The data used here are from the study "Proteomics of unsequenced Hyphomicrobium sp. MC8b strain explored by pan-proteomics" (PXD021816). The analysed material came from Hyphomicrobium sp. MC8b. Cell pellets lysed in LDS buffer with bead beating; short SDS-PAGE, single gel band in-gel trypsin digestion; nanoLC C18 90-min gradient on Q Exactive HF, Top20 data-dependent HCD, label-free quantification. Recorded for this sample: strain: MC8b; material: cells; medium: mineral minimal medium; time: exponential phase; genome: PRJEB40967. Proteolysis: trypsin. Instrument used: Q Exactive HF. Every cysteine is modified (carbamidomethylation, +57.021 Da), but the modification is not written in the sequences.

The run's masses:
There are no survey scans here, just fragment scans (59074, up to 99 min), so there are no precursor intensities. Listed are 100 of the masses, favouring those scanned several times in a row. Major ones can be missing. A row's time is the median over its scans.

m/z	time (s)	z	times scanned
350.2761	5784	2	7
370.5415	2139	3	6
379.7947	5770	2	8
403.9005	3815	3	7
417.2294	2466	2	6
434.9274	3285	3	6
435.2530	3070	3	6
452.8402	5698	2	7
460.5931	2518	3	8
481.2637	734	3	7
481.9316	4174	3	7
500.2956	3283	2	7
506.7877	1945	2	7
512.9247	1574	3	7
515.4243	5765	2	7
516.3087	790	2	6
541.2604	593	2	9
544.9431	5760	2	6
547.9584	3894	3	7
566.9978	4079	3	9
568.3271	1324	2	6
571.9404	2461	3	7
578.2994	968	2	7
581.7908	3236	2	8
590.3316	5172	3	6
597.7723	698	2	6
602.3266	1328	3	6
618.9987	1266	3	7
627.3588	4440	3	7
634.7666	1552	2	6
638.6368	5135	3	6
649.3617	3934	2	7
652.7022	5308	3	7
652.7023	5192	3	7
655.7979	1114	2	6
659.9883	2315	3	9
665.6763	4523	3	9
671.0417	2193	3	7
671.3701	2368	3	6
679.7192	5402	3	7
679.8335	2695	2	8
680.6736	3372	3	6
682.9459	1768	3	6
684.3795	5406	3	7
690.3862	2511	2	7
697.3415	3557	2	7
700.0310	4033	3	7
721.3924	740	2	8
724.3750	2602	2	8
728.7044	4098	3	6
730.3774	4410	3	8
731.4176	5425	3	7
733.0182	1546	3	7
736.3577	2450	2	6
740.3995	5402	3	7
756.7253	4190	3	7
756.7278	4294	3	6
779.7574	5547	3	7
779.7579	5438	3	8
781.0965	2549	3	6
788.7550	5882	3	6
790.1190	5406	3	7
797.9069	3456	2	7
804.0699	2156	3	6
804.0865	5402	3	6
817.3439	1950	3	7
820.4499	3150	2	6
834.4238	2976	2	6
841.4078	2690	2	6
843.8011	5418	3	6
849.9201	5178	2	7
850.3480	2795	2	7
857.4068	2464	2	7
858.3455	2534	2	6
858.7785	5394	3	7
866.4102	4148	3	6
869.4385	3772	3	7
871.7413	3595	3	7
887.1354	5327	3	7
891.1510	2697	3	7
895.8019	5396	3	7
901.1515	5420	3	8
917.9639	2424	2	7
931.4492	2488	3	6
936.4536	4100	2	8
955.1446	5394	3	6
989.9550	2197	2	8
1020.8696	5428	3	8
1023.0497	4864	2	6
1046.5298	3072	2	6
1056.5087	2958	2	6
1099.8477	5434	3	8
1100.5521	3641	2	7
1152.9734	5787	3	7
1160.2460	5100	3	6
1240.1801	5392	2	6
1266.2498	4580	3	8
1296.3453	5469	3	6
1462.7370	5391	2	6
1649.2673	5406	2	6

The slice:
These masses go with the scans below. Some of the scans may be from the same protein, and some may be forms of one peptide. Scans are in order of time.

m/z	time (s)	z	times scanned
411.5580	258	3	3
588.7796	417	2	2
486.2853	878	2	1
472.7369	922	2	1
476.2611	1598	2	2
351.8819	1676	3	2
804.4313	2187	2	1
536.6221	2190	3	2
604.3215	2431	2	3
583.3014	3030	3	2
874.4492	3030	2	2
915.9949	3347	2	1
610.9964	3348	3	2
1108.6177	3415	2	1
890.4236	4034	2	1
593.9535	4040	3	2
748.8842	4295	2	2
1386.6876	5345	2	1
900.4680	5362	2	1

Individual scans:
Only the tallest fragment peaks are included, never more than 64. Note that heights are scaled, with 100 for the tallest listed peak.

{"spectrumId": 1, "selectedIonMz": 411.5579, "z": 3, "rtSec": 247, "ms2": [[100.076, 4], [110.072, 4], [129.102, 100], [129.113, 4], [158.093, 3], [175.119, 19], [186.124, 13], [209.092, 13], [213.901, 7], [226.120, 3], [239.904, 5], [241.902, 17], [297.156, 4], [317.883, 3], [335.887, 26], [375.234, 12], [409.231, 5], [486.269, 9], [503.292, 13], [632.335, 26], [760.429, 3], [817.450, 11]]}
Sequence: DKATGKEQSIR
Confidence: 0.98
Protein: Chaperone protein DnaK (dnaK, A0A1I7NT71, Hyphomicrobium facile)
Peak labels: 175.12: y1; 375.23: y3; 503.29: y4; 632.34: y5; 760.43: y6; 817.45: y7; 409.23: y7(2+); 158.09: y1-NH3; 486.27: y4-NH3; 226.12: b2-H2O; 297.16: b3-H2O; 129.11: Imm-R

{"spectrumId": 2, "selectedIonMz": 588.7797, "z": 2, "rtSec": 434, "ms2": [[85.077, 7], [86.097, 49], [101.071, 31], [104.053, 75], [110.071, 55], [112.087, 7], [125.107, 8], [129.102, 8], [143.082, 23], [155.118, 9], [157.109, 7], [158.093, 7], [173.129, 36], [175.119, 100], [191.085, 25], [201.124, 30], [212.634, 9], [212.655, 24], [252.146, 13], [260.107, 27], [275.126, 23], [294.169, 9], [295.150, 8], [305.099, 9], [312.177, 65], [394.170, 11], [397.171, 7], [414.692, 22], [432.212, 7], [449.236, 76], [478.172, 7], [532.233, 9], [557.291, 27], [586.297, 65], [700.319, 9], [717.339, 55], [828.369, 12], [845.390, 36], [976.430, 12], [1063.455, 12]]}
Sequence: LSMQMHHHR
Confidence: 0.99
Protein: mannose-1-phosphate guanylyltransferase (SAMN04488557_2649, A0A1I7NPQ1, Hyphomicrobium facile)
Peak labels: 175.12: y1; 312.18: y2; 449.24: y3; 586.30: y4; 717.34: y5; 845.39: y6; 976.43: y7; 1063.46: y8; 532.23: y8(2+); 201.12: b2; 157.11: y1-H2O; 158.09: y1-NH3; 294.17: y2-H2O; 295.15: y2-NH3; 432.21: y3-NH3; 700.32: y5-NH3; 828.37: y6-NH3; 414.69: y6-NH3(2+); 173.13: a2; 260.11: internal MQ; 275.13: internal HH; 86.10: Imm-L/I; 101.07: Imm-Q; 104.05: Imm-M; 110.07: Imm-H; 112.09: Imm-R-NH3

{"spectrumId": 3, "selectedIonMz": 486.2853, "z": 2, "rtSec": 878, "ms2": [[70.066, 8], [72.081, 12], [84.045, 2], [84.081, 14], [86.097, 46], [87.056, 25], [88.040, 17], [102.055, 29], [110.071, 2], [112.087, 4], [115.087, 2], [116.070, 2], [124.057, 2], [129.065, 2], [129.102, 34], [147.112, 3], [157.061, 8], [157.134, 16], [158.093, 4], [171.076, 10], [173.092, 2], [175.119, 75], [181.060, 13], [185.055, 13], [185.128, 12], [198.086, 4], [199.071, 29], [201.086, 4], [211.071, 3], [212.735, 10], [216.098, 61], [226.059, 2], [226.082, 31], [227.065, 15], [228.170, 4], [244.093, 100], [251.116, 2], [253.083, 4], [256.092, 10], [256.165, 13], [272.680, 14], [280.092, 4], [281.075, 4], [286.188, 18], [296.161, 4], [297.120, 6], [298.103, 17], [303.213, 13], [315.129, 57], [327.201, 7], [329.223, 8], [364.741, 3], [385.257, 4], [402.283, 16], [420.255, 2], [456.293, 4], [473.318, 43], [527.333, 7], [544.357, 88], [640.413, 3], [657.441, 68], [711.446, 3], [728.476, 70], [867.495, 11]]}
Sequence: NEALAAVKR
Confidence: 0.99
Protein: Response regulator receiver domain-containing protein (SAMN04488557_1672, A0A1I7ND83, Hyphomicrobium facile)
Peak labels: 175.12: y1; 303.21: y2; 402.28: y3; 473.32: y4; 544.36: y5; 272.68: y5(2+); 657.44: y6; 329.22: y6(2+); 728.48: y7; 364.74: y7(2+); 244.09: b2; 315.13: b3; 158.09: y1-NH3; 286.19: y2-NH3; 385.26: y3-NH3; 456.29: y4-NH3; 527.33: y5-NH3; 640.41: y6-NH3; 711.45: y7-NH3; 420.26: y8-H2O(2+); 226.08: b2-H2O; 227.07: b2-NH3; 297.12: b3-H2O; 298.10: b3-NH3; 87.06: a1; 216.10: a2; 157.13: internal AL-CO; 173.09: internal EA-CO; 185.13: internal AL; 201.09: internal EA; 228.17: internal VK; 256.17: internal ALA; 327.20: internal ALAA; 72.08: Imm-V; 84.05: Imm-E-H2O; 84.08: Imm-K-NH3; 86.10: Imm-L/I; 102.06: Imm-E; 112.09: Imm-R-NH3

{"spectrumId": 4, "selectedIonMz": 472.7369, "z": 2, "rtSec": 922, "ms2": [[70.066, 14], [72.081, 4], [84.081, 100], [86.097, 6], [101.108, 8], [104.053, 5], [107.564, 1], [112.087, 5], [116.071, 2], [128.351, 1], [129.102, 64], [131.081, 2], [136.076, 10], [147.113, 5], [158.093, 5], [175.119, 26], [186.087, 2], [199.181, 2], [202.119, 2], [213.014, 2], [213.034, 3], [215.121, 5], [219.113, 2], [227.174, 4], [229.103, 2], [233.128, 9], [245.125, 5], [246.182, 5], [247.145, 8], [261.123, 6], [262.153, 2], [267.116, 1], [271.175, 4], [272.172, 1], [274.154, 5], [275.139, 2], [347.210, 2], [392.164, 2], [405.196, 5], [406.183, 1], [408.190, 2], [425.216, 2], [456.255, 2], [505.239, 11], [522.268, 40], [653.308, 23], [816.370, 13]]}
Sequence: KYMPYSR
Confidence: 0.99
Peak labels: 175.12: y1; 262.15: y2; 425.22: y3; 522.27: y4; 653.31: y5; 816.37: y6; 158.09: y1-NH3; 245.13: y2-NH3; 408.19: y3-NH3; 505.24: y4-NH3; 274.15: b2-H2O; 275.14: b2-NH3; 405.20: b3-H2O; 406.18: b3-NH3; 101.11: a1; 233.13: internal PY-CO; 261.12: internal PY; 392.16: internal YMP; 70.07: Imm-P; 84.08: Imm-K-NH3; 104.05: Imm-M; 112.09: Imm-R-NH3; 136.08: Imm-Y

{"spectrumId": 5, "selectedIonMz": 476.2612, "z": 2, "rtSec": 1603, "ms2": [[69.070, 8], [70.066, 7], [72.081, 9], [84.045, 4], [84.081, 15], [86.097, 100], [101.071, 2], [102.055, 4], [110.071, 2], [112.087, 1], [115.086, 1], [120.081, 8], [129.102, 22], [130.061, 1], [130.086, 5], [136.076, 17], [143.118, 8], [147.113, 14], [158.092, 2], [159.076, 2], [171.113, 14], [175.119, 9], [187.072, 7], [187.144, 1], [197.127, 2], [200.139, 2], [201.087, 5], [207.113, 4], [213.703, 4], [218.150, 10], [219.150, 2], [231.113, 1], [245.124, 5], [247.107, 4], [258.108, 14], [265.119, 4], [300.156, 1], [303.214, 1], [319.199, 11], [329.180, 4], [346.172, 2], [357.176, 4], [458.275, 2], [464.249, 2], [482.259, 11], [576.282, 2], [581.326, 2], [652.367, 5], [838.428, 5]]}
Sequence: IGEAVYTAK
Confidence: 0.99
Protein: Chaperone protein DnaK (dnaK, A0A1I7NT71, Hyphomicrobium facile)
Peak labels: 147.11: y1; 218.15: y2; 319.20: y3; 482.26: y4; 581.33: y5; 652.37: y6; 838.43: y8; 171.11: b2; 300.16: b3; 129.10: y1-H2O; 130.09: y1-NH3; 200.14: y2-H2O; 464.25: y4-H2O; 143.12: a2; 159.08: internal GE-CO; 187.07: internal GE; 201.09: internal EA; 247.11: internal YT-H2O; 258.11: internal GEA; 265.12: internal YT; 357.18: internal GEAV; 72.08: Imm-V; 84.05: Imm-E-H2O; 84.08: Imm-K-NH3; 86.10: Imm-L/I; 102.06: Imm-E; 136.08: Imm-Y

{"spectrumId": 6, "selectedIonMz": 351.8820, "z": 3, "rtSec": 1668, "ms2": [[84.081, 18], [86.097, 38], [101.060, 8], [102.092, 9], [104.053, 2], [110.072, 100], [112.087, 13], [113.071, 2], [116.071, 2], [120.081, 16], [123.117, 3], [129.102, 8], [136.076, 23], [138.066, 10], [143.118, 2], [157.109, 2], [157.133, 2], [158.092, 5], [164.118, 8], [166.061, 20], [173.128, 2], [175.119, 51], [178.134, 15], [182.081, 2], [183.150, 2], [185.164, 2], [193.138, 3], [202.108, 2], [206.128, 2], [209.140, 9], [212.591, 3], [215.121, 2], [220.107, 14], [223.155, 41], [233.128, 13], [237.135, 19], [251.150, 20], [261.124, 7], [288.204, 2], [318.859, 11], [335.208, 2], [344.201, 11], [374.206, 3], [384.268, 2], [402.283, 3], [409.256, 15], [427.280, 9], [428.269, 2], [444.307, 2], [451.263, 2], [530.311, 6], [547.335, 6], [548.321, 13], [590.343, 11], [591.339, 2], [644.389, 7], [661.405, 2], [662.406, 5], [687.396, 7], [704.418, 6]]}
Sequence: VHLPYLRR
Confidence: 0.90
Protein: Response regulator receiver domain-containing protein (SAMN04488557_1672, A0A1I7ND83, Hyphomicrobium facile)
Peak labels: 175.12: y1; 444.31: y3; 704.42: y5; 409.26: y6(2+); 318.86: y7(3+); 237.14: b2; 157.11: y1-H2O; 158.09: y1-NH3; 427.28: y3-NH3; 590.34: y4-NH3; 687.40: y5-NH3; 344.20: y5-NH3(2+); 209.14: a2; 223.16: internal HL-CO; 233.13: internal PY-CO; 251.15: internal HL; 261.12: internal PY; 374.21: internal LPY; 530.31: internal PYLR; 86.10: Imm-L/I; 110.07: Imm-H; 112.09: Imm-R-NH3; 136.08: Imm-Y

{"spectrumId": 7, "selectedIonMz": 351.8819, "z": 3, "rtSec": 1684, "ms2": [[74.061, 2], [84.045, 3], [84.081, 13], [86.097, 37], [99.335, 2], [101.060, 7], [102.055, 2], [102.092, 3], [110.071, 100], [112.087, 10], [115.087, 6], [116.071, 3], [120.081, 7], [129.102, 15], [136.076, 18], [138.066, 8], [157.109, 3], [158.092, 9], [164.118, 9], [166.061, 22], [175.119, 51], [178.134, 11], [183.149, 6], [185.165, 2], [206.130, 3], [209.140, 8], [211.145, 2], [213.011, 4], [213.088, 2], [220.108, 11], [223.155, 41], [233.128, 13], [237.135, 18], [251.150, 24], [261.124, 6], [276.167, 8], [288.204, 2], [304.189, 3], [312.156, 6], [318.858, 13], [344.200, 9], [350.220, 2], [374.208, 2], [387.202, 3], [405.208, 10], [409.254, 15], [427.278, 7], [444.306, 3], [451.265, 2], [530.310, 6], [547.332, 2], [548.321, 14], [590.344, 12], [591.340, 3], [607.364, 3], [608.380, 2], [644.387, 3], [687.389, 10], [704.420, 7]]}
The same precursor as scan 6 and at about the same time. Shared peaks include scan 6's b2, y1, y3, y5, y6(2+) and y7(3+).
Sequence: VHLPYLRR
Confidence: 0.99
Protein: Response regulator receiver domain-containing protein (SAMN04488557_1672, A0A1I7ND83, Hyphomicrobium facile)
Peak labels: 175.12: y1; 444.31: y3; 607.36: y4; 304.19: y4(2+); 704.42: y5; 409.25: y6(2+); 318.86: y7(3+); 237.14: b2; 350.22: b3; 157.11: y1-H2O; 158.09: y1-NH3; 427.28: y3-NH3; 590.34: y4-NH3; 687.39: y5-NH3; 344.20: y5-NH3(2+); 209.14: a2; 183.15: internal LP-CO; 211.15: internal LP; 223.16: internal HL-CO; 233.13: internal PY-CO; 251.15: internal HL; 261.12: internal PY; 374.21: internal LPY; 530.31: internal PYLR; 86.10: Imm-L/I; 110.07: Imm-H; 112.09: Imm-R-NH3; 136.08: Imm-Y

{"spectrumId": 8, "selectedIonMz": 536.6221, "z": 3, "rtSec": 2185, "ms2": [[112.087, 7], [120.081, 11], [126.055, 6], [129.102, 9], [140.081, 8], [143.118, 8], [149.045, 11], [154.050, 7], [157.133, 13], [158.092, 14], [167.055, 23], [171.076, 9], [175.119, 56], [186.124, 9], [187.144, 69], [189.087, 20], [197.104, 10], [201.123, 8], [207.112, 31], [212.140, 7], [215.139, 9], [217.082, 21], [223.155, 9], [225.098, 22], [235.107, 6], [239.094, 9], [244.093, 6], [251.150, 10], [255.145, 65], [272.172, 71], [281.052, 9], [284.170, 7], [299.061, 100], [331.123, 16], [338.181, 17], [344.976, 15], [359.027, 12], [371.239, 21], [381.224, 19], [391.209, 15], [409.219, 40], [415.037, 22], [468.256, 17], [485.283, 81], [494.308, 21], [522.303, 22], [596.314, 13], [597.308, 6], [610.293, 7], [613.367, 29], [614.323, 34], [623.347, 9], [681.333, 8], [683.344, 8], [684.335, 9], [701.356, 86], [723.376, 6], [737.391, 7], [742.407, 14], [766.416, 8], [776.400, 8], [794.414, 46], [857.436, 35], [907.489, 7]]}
Sequence: ALSHITGGGLSENVPR
Confidence: 0.99
Protein: Phosphoribosylformylglycinamidine cyclo-ligase (purM, A0A1I7NQ72, Hyphomicrobium facile)
Peak labels: 175.12: y1; 272.17: y2; 371.24: y3; 186.12: y3(2+); 485.28: y4; 614.32: y5; 701.36: y6; 409.22: b4; 522.30: b5; 623.35: b6; 737.39: b8; 794.41: b9; 907.49: b10; 158.09: y1-NH3; 255.15: y2-NH3; 468.26: y4-NH3; 596.31: y5-H2O; 683.34: y6-H2O; 684.34: y6-NH3; 391.21: b4-H2O; 776.40: b9-H2O; 157.13: a2; 381.22: a4; 494.31: a5; 766.42: a9; 187.14: internal IT-CO; 189.09: internal SE-CO; 197.10: internal SH-CO; 201.12: internal LS; 215.14: internal IT; 217.08: internal SE; 223.16: internal HI-CO; 225.10: internal SH; 244.09: internal EN; 251.15: internal HI; 331.12: internal SEN; 338.18: internal LSH; 112.09: Imm-R-NH3

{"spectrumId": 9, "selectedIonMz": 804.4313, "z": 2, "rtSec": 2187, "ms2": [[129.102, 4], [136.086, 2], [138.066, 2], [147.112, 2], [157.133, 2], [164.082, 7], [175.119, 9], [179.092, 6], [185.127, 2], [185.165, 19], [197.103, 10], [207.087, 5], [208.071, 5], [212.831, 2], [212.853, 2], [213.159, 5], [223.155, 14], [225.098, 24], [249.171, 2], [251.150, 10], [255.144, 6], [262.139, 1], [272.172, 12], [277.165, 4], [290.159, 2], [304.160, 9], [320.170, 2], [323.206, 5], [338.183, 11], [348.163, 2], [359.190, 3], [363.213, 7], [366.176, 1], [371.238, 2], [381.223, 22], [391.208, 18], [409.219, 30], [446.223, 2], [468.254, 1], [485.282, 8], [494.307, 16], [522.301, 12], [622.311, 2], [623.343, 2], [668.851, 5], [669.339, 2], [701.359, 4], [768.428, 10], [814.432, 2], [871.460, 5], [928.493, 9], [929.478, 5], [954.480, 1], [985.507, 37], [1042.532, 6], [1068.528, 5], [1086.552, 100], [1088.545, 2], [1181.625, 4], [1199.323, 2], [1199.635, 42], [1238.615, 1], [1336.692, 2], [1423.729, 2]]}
The same neutral mass as scan 8, in a different charge state and at about the same time. Recurring here: scan 8's b4, b5, b6, y1, y2, y3, y4 and y6.
Sequence: ALSHITGGGLSENVPR
Confidence: 0.99
Protein: Phosphoribosylformylglycinamidine cyclo-ligase (purM, A0A1I7NQ72, Hyphomicrobium facile)
Peak labels: 175.12: y1; 272.17: y2; 371.24: y3; 485.28: y4; 701.36: y6; 814.43: y7; 871.46: y8; 928.49: y9; 985.51: y10; 1086.55: y11; 1199.64: y12; 1423.73: y14; 185.13: b2; 409.22: b4; 522.30: b5; 623.34: b6; 1336.69: b14; 668.85: b14(2+); 255.14: y2-NH3; 468.25: y4-NH3; 1068.53: y11-H2O; 1181.63: y12-H2O; 391.21: b4-H2O; 157.13: a2; 381.22: a4; 494.31: a5; 197.10: internal SH-CO; 207.09: internal SH-H2O; 223.16: internal HI-CO; 225.10: internal SH; 251.15: internal HI; 320.17: internal LSH-H2O; 338.18: internal LSH

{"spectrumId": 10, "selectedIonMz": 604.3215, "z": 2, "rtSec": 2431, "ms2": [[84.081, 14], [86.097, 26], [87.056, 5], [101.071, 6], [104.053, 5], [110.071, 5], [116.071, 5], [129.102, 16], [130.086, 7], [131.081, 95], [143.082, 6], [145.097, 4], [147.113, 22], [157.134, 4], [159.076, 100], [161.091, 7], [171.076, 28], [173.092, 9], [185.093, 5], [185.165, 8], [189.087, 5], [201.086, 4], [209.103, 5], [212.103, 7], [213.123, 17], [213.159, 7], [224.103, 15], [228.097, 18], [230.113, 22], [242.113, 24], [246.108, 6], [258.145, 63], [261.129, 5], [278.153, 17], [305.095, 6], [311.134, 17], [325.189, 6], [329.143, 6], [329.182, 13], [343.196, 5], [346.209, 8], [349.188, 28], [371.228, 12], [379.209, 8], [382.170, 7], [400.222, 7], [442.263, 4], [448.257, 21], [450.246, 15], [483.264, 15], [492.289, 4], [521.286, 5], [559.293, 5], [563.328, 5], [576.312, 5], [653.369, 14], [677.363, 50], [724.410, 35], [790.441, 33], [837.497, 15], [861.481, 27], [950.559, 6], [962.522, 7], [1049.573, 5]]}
Sequence: SASTALTQVAMK
Confidence: 0.99
Protein: Chaperone protein DnaK (dnaK, A0A1I7NT71, Hyphomicrobium facile)
Peak labels: 147.11: y1; 278.15: y2; 349.19: y3; 448.26: y4; 576.31: y5; 677.36: y6; 790.44: y7; 861.48: y8; 962.52: y9; 1049.57: y10; 159.08: b2; 246.11: b3; 129.10: y1-H2O; 130.09: y1-NH3; 261.13: y2-NH3; 559.29: y5-NH3; 228.10: b3-H2O; 329.14: b4-H2O; 131.08: a2; 145.10: internal TA-CO; 161.09: internal ST-CO; 171.08: internal ST-H2O; 173.09: internal TA; 189.09: internal ST; 212.10: internal TQ-H2O; 230.11: internal TQ; 325.19: internal LTQ-H2O; 329.18: internal TQV; 343.20: internal LTQ; 442.26: internal LTQV; 84.08: Imm-K-NH3; 86.10: Imm-L/I; 101.07: Imm-Q; 104.05: Imm-M

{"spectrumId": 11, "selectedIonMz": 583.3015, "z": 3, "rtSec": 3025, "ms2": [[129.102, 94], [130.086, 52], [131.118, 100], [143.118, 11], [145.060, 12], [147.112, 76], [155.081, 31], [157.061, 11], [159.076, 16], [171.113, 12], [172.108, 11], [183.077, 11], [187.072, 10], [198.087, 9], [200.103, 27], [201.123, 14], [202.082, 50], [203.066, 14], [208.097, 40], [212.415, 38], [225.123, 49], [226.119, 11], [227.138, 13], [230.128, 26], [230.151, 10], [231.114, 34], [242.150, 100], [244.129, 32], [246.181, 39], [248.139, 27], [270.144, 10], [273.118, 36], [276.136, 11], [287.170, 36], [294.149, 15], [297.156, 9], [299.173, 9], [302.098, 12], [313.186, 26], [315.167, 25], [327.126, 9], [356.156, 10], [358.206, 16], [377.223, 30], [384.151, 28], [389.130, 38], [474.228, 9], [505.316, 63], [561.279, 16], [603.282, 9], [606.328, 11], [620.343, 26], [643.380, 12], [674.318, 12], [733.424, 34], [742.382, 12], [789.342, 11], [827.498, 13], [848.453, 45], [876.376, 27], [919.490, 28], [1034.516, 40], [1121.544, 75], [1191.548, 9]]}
Sequence: IQASGGLSDADIDKMVK
Confidence: 0.99
Protein: Chaperone protein DnaK (dnaK, A0A1I7NT71, Hyphomicrobium facile)
Peak labels: 147.11: y1; 246.18: y2; 377.22: y3; 505.32: y4; 620.34: y5; 733.42: y6; 848.45: y7; 919.49: y8; 1034.52: y9; 1121.54: y10; 561.28: y10(2+); 242.15: b2; 313.19: b3; 129.10: y1-H2O; 130.09: y1-NH3; 225.12: b2-NH3; 143.12: internal GL-CO; 145.06: internal SG; 159.08: internal AS; 171.11: internal GL; 172.11: internal QA-CO; 187.07: internal DA; 200.10: internal QA; 201.12: internal LS; 202.08: internal SGG; 203.07: internal SD; 231.11: internal MV; 244.13: internal DK; 273.12: internal ASGG; 302.10: internal DAD; 315.17: internal SGGL; 389.13: internal SDAD

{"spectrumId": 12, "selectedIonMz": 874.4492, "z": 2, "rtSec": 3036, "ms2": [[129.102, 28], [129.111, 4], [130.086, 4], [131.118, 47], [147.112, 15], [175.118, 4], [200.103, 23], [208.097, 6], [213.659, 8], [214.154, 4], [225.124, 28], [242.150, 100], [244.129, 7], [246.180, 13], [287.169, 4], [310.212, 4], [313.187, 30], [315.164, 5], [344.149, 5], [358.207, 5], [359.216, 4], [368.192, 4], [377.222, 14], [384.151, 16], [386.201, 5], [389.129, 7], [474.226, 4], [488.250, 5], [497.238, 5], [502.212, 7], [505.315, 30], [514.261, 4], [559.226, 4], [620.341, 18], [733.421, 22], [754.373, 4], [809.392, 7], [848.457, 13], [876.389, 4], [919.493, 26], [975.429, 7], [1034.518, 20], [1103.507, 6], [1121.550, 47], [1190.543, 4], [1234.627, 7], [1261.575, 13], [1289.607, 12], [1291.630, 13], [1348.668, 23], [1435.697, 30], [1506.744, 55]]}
Same neutral mass as scan 11, in a different charge state and at about the same time. Shared peaks include scan 11's y3, y4, y5, y6, y7, y8, y9 and y10.
Sequence: IQASGGLSDADIDKMVK
Confidence: 0.99
Protein: Chaperone protein DnaK (dnaK, A0A1I7NT71, Hyphomicrobium facile)
Peak labels: 147.11: y1; 246.18: y2; 377.22: y3; 505.32: y4; 620.34: y5; 733.42: y6; 848.46: y7; 919.49: y8; 1034.52: y9; 1121.55: y10; 1234.63: y11; 1348.67: y13; 1435.70: y14; 1506.74: y15; 242.15: b2; 313.19: b3; 514.26: b6; 129.10: y1-H2O; 130.09: y1-NH3; 809.39: y16-NH3(2+); 225.12: b2-NH3; 497.24: b6-NH3; 214.15: a2; 200.10: internal QA; 244.13: internal DK; 315.16: internal SGGL; 389.13: internal SDAD; 488.25: internal IDKM

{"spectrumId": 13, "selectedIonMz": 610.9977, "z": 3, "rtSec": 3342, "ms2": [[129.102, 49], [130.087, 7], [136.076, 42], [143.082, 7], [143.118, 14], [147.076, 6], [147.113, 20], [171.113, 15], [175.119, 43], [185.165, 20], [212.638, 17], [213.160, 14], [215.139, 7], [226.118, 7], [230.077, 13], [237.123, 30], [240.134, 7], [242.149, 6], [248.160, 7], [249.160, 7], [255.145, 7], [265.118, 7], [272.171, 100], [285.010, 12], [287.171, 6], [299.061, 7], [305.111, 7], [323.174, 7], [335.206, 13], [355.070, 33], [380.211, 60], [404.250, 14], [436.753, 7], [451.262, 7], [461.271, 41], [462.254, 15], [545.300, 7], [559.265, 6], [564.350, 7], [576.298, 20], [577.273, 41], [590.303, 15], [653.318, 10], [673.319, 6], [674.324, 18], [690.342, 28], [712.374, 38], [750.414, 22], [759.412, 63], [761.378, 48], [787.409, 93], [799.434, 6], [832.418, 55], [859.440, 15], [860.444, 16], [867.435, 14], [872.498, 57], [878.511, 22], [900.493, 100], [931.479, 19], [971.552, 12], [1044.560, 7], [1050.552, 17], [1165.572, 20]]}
Sequence: TGFRDPILVAANDGVGTK
Confidence: 0.99
Protein: Phosphoribosylformylglycinamidine cyclo-ligase (purM, A0A1I7NQ72, Hyphomicrobium facile)
Peak labels: 147.11: y1; 248.16: y2; 404.25: y4; 461.27: y5; 576.30: y6; 690.34: y7; 761.38: y8; 832.42: y9; 931.48: y10; 1044.56: y11; 577.27: b5; 674.32: b6; 787.41: b7; 900.49: b8; 129.10: y1-H2O; 130.09: y1-NH3; 287.17: y3-H2O; 673.32: y7-NH3; 559.27: b5-H2O; 759.41: a7; 872.50: a8; 242.15: internal VAA
Probably mixed in: SSITYIDGDKGELLYR, charge 3, m/z 610.65; its peaks: 175.12: y1; 564.35: y4; 750.41: y6; 878.51: y7; 1050.55: y9

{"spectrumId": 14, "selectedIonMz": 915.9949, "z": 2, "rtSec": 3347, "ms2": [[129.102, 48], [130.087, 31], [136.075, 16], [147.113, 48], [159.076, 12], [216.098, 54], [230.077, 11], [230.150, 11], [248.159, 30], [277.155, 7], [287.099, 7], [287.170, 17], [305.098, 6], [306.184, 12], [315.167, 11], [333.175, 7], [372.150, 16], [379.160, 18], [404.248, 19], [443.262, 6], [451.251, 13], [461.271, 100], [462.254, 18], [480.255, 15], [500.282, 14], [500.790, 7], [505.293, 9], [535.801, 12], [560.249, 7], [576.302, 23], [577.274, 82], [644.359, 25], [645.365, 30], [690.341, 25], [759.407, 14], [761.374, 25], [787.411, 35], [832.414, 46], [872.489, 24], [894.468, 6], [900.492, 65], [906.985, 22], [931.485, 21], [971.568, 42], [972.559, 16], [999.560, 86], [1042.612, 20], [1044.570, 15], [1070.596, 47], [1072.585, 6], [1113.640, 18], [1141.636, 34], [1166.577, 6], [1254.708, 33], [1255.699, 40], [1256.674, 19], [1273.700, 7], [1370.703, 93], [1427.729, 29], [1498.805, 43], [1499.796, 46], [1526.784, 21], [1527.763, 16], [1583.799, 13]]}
The same neutral mass as scan 13, in a different charge state and at about the same time. Shared peaks include scan 13's y4, y5, y6, y7, y8, y9, y10 and y11.
Sequence: TGFRDPILVAANDGVGTK
Confidence: 0.90
Protein: Phosphoribosylformylglycinamidine cyclo-ligase (purM, A0A1I7NQ72, Hyphomicrobium facile)
Peak labels: 147.11: y1; 248.16: y2; 404.25: y4; 461.27: y5; 576.30: y6; 690.34: y7; 761.37: y8; 832.41: y9; 931.49: y10; 1044.57: y11; 1254.71: y13; 159.08: b2; 462.25: b4; 577.27: b5; 787.41: b7; 900.49: b8; 999.56: b9; 500.28: b9(2+); 1070.60: b10; 535.80: b10(2+); 1141.64: b11; 1255.70: b12; 1370.70: b13; 1427.73: b14; 1526.78: b15; 1583.80: b16; 129.10: y1-H2O; 130.09: y1-NH3; 230.15: y2-H2O; 287.17: y3-H2O; 443.26: y5-H2O; 560.25: b5-NH3; 971.57: a9; 1113.64: a11; 1498.81: a15; 906.99: precursor-H2O(2+); 230.08: internal ND; 287.10: internal NDG; 315.17: internal GVGT; 372.15: internal AAND; 1499.80: a15+i

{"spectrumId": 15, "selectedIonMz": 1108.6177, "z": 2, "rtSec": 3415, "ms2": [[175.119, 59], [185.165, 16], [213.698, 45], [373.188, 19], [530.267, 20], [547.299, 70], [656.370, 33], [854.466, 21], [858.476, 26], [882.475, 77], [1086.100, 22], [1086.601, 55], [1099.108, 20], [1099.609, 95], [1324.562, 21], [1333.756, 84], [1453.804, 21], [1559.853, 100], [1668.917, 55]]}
Sequence: VLTGERPEPTFLISKPFQR with an M+1 precursor
Confidence: 0.90
Protein: Response regulator receiver domain-containing protein (SAMN04488557_1672, A0A1I7ND83, Hyphomicrobium facile)
Peak labels: 175.12: y1; 547.30: y4; 1333.76: y11; 1559.85: y13; 858.48: y14(2+); 656.37: b6; 882.48: b8; 1453.80: b13; 1668.92: b15; 530.27: y4-NH3; 185.17: a2; 854.47: a8; 1099.11: precursor-H2O(2+); 1099.61: precursor-NH3(2+); 373.19: internal PFQ

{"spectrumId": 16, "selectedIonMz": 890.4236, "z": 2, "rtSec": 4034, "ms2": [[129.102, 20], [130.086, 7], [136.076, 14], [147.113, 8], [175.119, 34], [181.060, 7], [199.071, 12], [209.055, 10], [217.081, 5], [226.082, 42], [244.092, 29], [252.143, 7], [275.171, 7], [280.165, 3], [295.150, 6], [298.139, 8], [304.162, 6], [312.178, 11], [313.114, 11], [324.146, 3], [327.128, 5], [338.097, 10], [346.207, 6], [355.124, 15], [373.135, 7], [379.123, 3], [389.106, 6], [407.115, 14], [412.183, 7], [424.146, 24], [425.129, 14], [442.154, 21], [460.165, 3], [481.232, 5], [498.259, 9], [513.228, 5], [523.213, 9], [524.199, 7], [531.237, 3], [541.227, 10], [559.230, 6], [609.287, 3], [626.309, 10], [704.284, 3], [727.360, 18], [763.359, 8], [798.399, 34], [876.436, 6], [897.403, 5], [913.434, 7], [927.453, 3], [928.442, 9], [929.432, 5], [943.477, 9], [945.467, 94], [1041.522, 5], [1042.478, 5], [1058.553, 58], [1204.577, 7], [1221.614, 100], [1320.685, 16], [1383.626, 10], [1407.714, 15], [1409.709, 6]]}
Sequence: ENESVYIFATQWHR
Confidence: 0.99
Protein: mannose-1-phosphate guanylyltransferase (SAMN04488557_2649, A0A1I7NPQ1, Hyphomicrobium facile)
Peak labels: 175.12: y1; 312.18: y2; 498.26: y3; 626.31: y4; 727.36: y5; 798.40: y6; 945.47: y7; 1058.55: y8; 1221.61: y9; 1320.69: y10; 1407.71: y11; 244.09: b2; 373.14: b3; 460.17: b4; 559.23: b5; 295.15: y2-NH3; 481.23: y3-NH3; 609.29: y4-NH3; 927.45: y7-H2O; 928.44: y7-NH3; 1041.52: y8-NH3; 1204.58: y9-NH3; 226.08: b2-H2O; 355.12: b3-H2O; 442.15: b4-H2O; 541.23: b5-H2O; 704.28: b6-H2O; 531.24: a5; 199.07: internal ES-H2O; 217.08: internal ES; 324.15: internal WH; 136.08: Imm-Y

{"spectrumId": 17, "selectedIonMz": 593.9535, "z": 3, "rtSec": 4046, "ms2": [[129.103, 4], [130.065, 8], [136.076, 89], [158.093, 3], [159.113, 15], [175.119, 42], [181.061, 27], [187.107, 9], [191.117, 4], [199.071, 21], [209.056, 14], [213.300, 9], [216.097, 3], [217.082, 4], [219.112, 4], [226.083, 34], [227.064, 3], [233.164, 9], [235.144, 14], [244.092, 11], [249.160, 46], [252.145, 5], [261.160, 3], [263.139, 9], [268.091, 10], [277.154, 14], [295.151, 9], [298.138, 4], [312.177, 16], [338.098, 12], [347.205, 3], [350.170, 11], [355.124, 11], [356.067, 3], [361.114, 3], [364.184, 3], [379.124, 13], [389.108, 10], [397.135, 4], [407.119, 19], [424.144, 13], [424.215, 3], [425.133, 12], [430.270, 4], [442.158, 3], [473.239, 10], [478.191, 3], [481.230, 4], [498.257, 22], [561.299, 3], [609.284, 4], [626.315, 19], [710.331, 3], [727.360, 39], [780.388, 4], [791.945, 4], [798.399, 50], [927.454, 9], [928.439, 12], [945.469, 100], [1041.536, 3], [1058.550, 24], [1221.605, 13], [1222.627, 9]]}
Same neutral mass as scan 16, at another charge and at about the same time. Recurring here: that scan's y2, y3, y4, y5, y6, y7, y8 and y9.
Sequence: ENESVYIFATQWHR
Confidence: 0.99
Protein: mannose-1-phosphate guanylyltransferase (SAMN04488557_2649, A0A1I7NPQ1, Hyphomicrobium facile)
Peak labels: 175.12: y1; 312.18: y2; 498.26: y3; 626.32: y4; 727.36: y5; 364.18: y5(2+); 798.40: y6; 945.47: y7; 473.24: y7(2+); 1058.55: y8; 1221.61: y9; 244.09: b2; 158.09: y1-NH3; 295.15: y2-NH3; 481.23: y3-NH3; 609.28: y4-NH3; 710.33: y5-NH3; 780.39: y6-H2O; 927.45: y7-H2O; 928.44: y7-NH3; 1041.54: y8-NH3; 226.08: b2-H2O; 227.06: b2-NH3; 355.12: b3-H2O; 442.16: b4-H2O; 216.10: a2; 159.11: internal SV-CO; 187.11: internal SV; 191.12: internal FA-CO; 199.07: internal ES-H2O; 217.08: internal ES; 219.11: internal FA; 233.16: internal IF-CO; 235.14: internal VY-CO; 249.16: internal YI-CO; 261.16: internal IF; 263.14: internal VY; 277.15: internal YI; 350.17: internal SVY; 136.08: Imm-Y

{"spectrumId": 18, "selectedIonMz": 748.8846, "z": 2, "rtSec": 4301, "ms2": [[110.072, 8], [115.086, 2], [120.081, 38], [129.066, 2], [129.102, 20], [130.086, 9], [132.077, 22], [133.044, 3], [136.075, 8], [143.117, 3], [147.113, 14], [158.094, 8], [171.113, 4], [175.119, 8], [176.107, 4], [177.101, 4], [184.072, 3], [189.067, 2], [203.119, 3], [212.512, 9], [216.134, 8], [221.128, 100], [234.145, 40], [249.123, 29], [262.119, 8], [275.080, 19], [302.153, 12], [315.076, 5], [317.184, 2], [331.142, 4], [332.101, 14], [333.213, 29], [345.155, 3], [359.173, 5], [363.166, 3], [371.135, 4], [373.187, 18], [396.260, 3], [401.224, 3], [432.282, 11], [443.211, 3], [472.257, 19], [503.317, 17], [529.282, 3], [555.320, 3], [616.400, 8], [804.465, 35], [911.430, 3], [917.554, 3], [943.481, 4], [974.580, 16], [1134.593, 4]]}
Sequence: TFNCGIGMIAVVSK
Confidence: 0.99
Protein: Phosphoribosylformylglycinamidine cyclo-ligase (purM, A0A1I7NQ72, Hyphomicrobium facile)
Peak labels: 147.11: y1; 234.15: y2; 333.21: y3; 432.28: y4; 503.32: y5; 616.40: y6; 804.47: y8; 917.55: y9; 974.58: y10; 1134.59: y11; 249.12: b2; 363.17: b3; 129.10: y1-H2O; 130.09: y1-NH3; 216.13: y2-H2O; 345.16: b3-H2O; 221.13: a2; 143.12: internal GI-CO; 171.11: internal GI; 189.07: internal GM; 262.12: internal FN; 275.08: internal NC; 302.15: internal IGM; 331.14: internal CGI; 332.10: internal NCG; 359.17: internal GIGM; 373.19: internal GMIA; 120.08: Imm-F; 133.04: Imm-C(cam)

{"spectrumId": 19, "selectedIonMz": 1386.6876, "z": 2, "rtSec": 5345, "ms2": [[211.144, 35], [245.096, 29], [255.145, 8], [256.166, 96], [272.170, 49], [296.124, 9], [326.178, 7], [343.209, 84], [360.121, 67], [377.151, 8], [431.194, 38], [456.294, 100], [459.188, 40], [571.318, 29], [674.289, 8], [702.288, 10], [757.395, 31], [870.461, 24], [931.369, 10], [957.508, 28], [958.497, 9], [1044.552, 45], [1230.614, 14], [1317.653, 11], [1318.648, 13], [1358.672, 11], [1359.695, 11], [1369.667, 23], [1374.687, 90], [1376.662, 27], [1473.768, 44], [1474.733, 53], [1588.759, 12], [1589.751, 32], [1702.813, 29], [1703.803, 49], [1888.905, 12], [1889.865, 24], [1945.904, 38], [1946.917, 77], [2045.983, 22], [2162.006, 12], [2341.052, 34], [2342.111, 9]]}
Sequence: AAILPM[Oxidation]DVGWNDVGSWSSLWDIAPR
Confidence: 0.85
Protein: mannose-1-phosphate guanylyltransferase (SAMN04488557_2649, A0A1I7NPQ1, Hyphomicrobium facile)
Peak labels: 272.17: y2; 343.21: y3; 456.29: y4; 571.32: y5; 757.40: y6; 957.51: y8; 1044.55: y9; 1230.61: y10; 1317.65: y11; 1374.69: y12; 1473.77: y13; 1588.76: y14; 1702.81: y15; 1888.91: y16; 1945.90: y17; 256.17: b3; 255.15: y2-NH3; 326.18: y3-NH3; 211.14: internal LP; 245.10: internal PM[Oxidation]; 360.12: internal PM[Oxidation]D; 459.19: internal PM[Oxidation]DV; 702.29: internal PM[Oxidation]DVGW; 1318.65: y11+i; 1703.80: y15+i; 1946.92: y17+i

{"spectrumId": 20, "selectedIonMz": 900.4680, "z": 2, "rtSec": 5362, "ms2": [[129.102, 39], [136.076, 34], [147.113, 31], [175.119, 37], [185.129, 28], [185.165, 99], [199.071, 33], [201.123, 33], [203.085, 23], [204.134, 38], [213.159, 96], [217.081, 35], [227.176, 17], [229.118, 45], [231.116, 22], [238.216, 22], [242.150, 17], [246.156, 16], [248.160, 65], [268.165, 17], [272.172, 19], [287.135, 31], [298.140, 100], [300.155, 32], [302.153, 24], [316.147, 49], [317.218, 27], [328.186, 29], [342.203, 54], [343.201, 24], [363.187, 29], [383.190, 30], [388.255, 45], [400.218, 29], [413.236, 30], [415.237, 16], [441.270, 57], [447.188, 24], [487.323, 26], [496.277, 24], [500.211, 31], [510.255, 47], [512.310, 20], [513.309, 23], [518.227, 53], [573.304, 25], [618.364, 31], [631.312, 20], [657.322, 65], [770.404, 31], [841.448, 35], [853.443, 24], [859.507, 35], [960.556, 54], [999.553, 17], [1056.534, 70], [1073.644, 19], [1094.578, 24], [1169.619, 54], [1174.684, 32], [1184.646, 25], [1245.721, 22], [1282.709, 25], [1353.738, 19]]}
Sequence: DTVMAIISQALFFDTK
Confidence: 0.99
Protein: Response regulator receiver domain-containing protein (SAMN04488557_1672, A0A1I7ND83, Hyphomicrobium facile)
Peak labels: 147.11: y1; 248.16: y2; 363.19: y3; 510.26: y4; 657.32: y5; 770.40: y6; 841.45: y7; 1056.53: y9; 1169.62: y10; 1282.71: y11; 1353.74: y12; 217.08: b2; 316.15: b3; 447.19: b4; 518.23: b5; 631.31: b6; 129.10: y1-H2O; 199.07: b2-H2O; 298.14: b3-H2O; 500.21: b5-H2O; 287.14: internal SQA; 302.15: internal VMA; 400.22: internal ISQA; 415.24: internal VMAI
Probably mixed in: REDIPELIQYFIGQVAQTSGLAPR, charge 3, m/z 901.15; its peaks: 175.12: y1; 272.17: y2; 513.31: y5; 853.44: b7; 999.55: y10; 1094.58: b9

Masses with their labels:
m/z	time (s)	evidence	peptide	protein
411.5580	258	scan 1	DKATGKEQSIR	dnaK
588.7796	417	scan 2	LSMQMHHHR	mannose-1-phosphate guanylyltransferase (A0A1I7NPQ1)
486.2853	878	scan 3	NEALAAVKR	Response regulator receiver domain-containing protein (A0A1I7ND83)
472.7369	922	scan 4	KYMPYSR	-
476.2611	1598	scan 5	IGEAVYTAK	dnaK
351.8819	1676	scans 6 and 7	VHLPYLRR	Response regulator receiver domain-containing protein (A0A1I7ND83)
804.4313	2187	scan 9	ALSHITGGGLSENVPR	purM
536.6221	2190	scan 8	ALSHITGGGLSENVPR	purM
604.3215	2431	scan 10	SASTALTQVAMK	dnaK
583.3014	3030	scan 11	IQASGGLSDADIDKMVK	dnaK
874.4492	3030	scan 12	IQASGGLSDADIDKMVK	dnaK
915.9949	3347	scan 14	TGFRDPILVAANDGVGTK	purM
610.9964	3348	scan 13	TGFRDPILVAANDGVGTK	purM
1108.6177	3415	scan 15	VLTGERPEPTFLISKPFQR with an M+1 precursor	Response regulator receiver domain-containing protein (A0A1I7ND83)
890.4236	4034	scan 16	ENESVYIFATQWHR	mannose-1-phosphate guanylyltransferase (A0A1I7NPQ1)
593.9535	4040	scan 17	ENESVYIFATQWHR	mannose-1-phosphate guanylyltransferase (A0A1I7NPQ1)
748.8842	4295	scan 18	TFNCGIGMIAVVSK	purM
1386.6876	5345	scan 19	AAILPM[Oxidation]DVGWNDVGSWSSLWDIAPR	mannose-1-phosphate guanylyltransferase (A0A1I7NPQ1)
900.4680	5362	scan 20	DTVMAIISQALFFDTK	Response regulator receiver domain-containing protein (A0A1I7ND83)

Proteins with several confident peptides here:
- Scans 1, 5, 10, 11 and 12: 4 peptides of Chaperone protein DnaK (dnaK, A0A1I7NT71, Hyphomicrobium facile). These scans cover residues 486-513 and 583-603 of its 642 residues.
- Scans 2, 16, 17 and 19: 3 peptides of mannose-1-phosphate guanylyltransferase (SAMN04488557_2649, A0A1I7NPQ1, Hyphomicrobium facile). These scans cover residues 255-279, 385-393 and 417-430 of its 470 residues.
- Scans 3, 6, 7, 15 and 20: 4 peptides of Response regulator receiver domain-containing protein (SAMN04488557_1672, A0A1I7ND83, Hyphomicrobium facile). These scans cover residues 9-16, 174-182 and 225-259 of its 267 residues.
- Scans 8, 9, 13, 14 and 18: 3 peptides of Phosphoribosylformylglycinamidine cyclo-ligase (purM, A0A1I7NQ72, Hyphomicrobium facile). These scans cover residues 59-76, 259-274 and 312-325 of its 376 residues.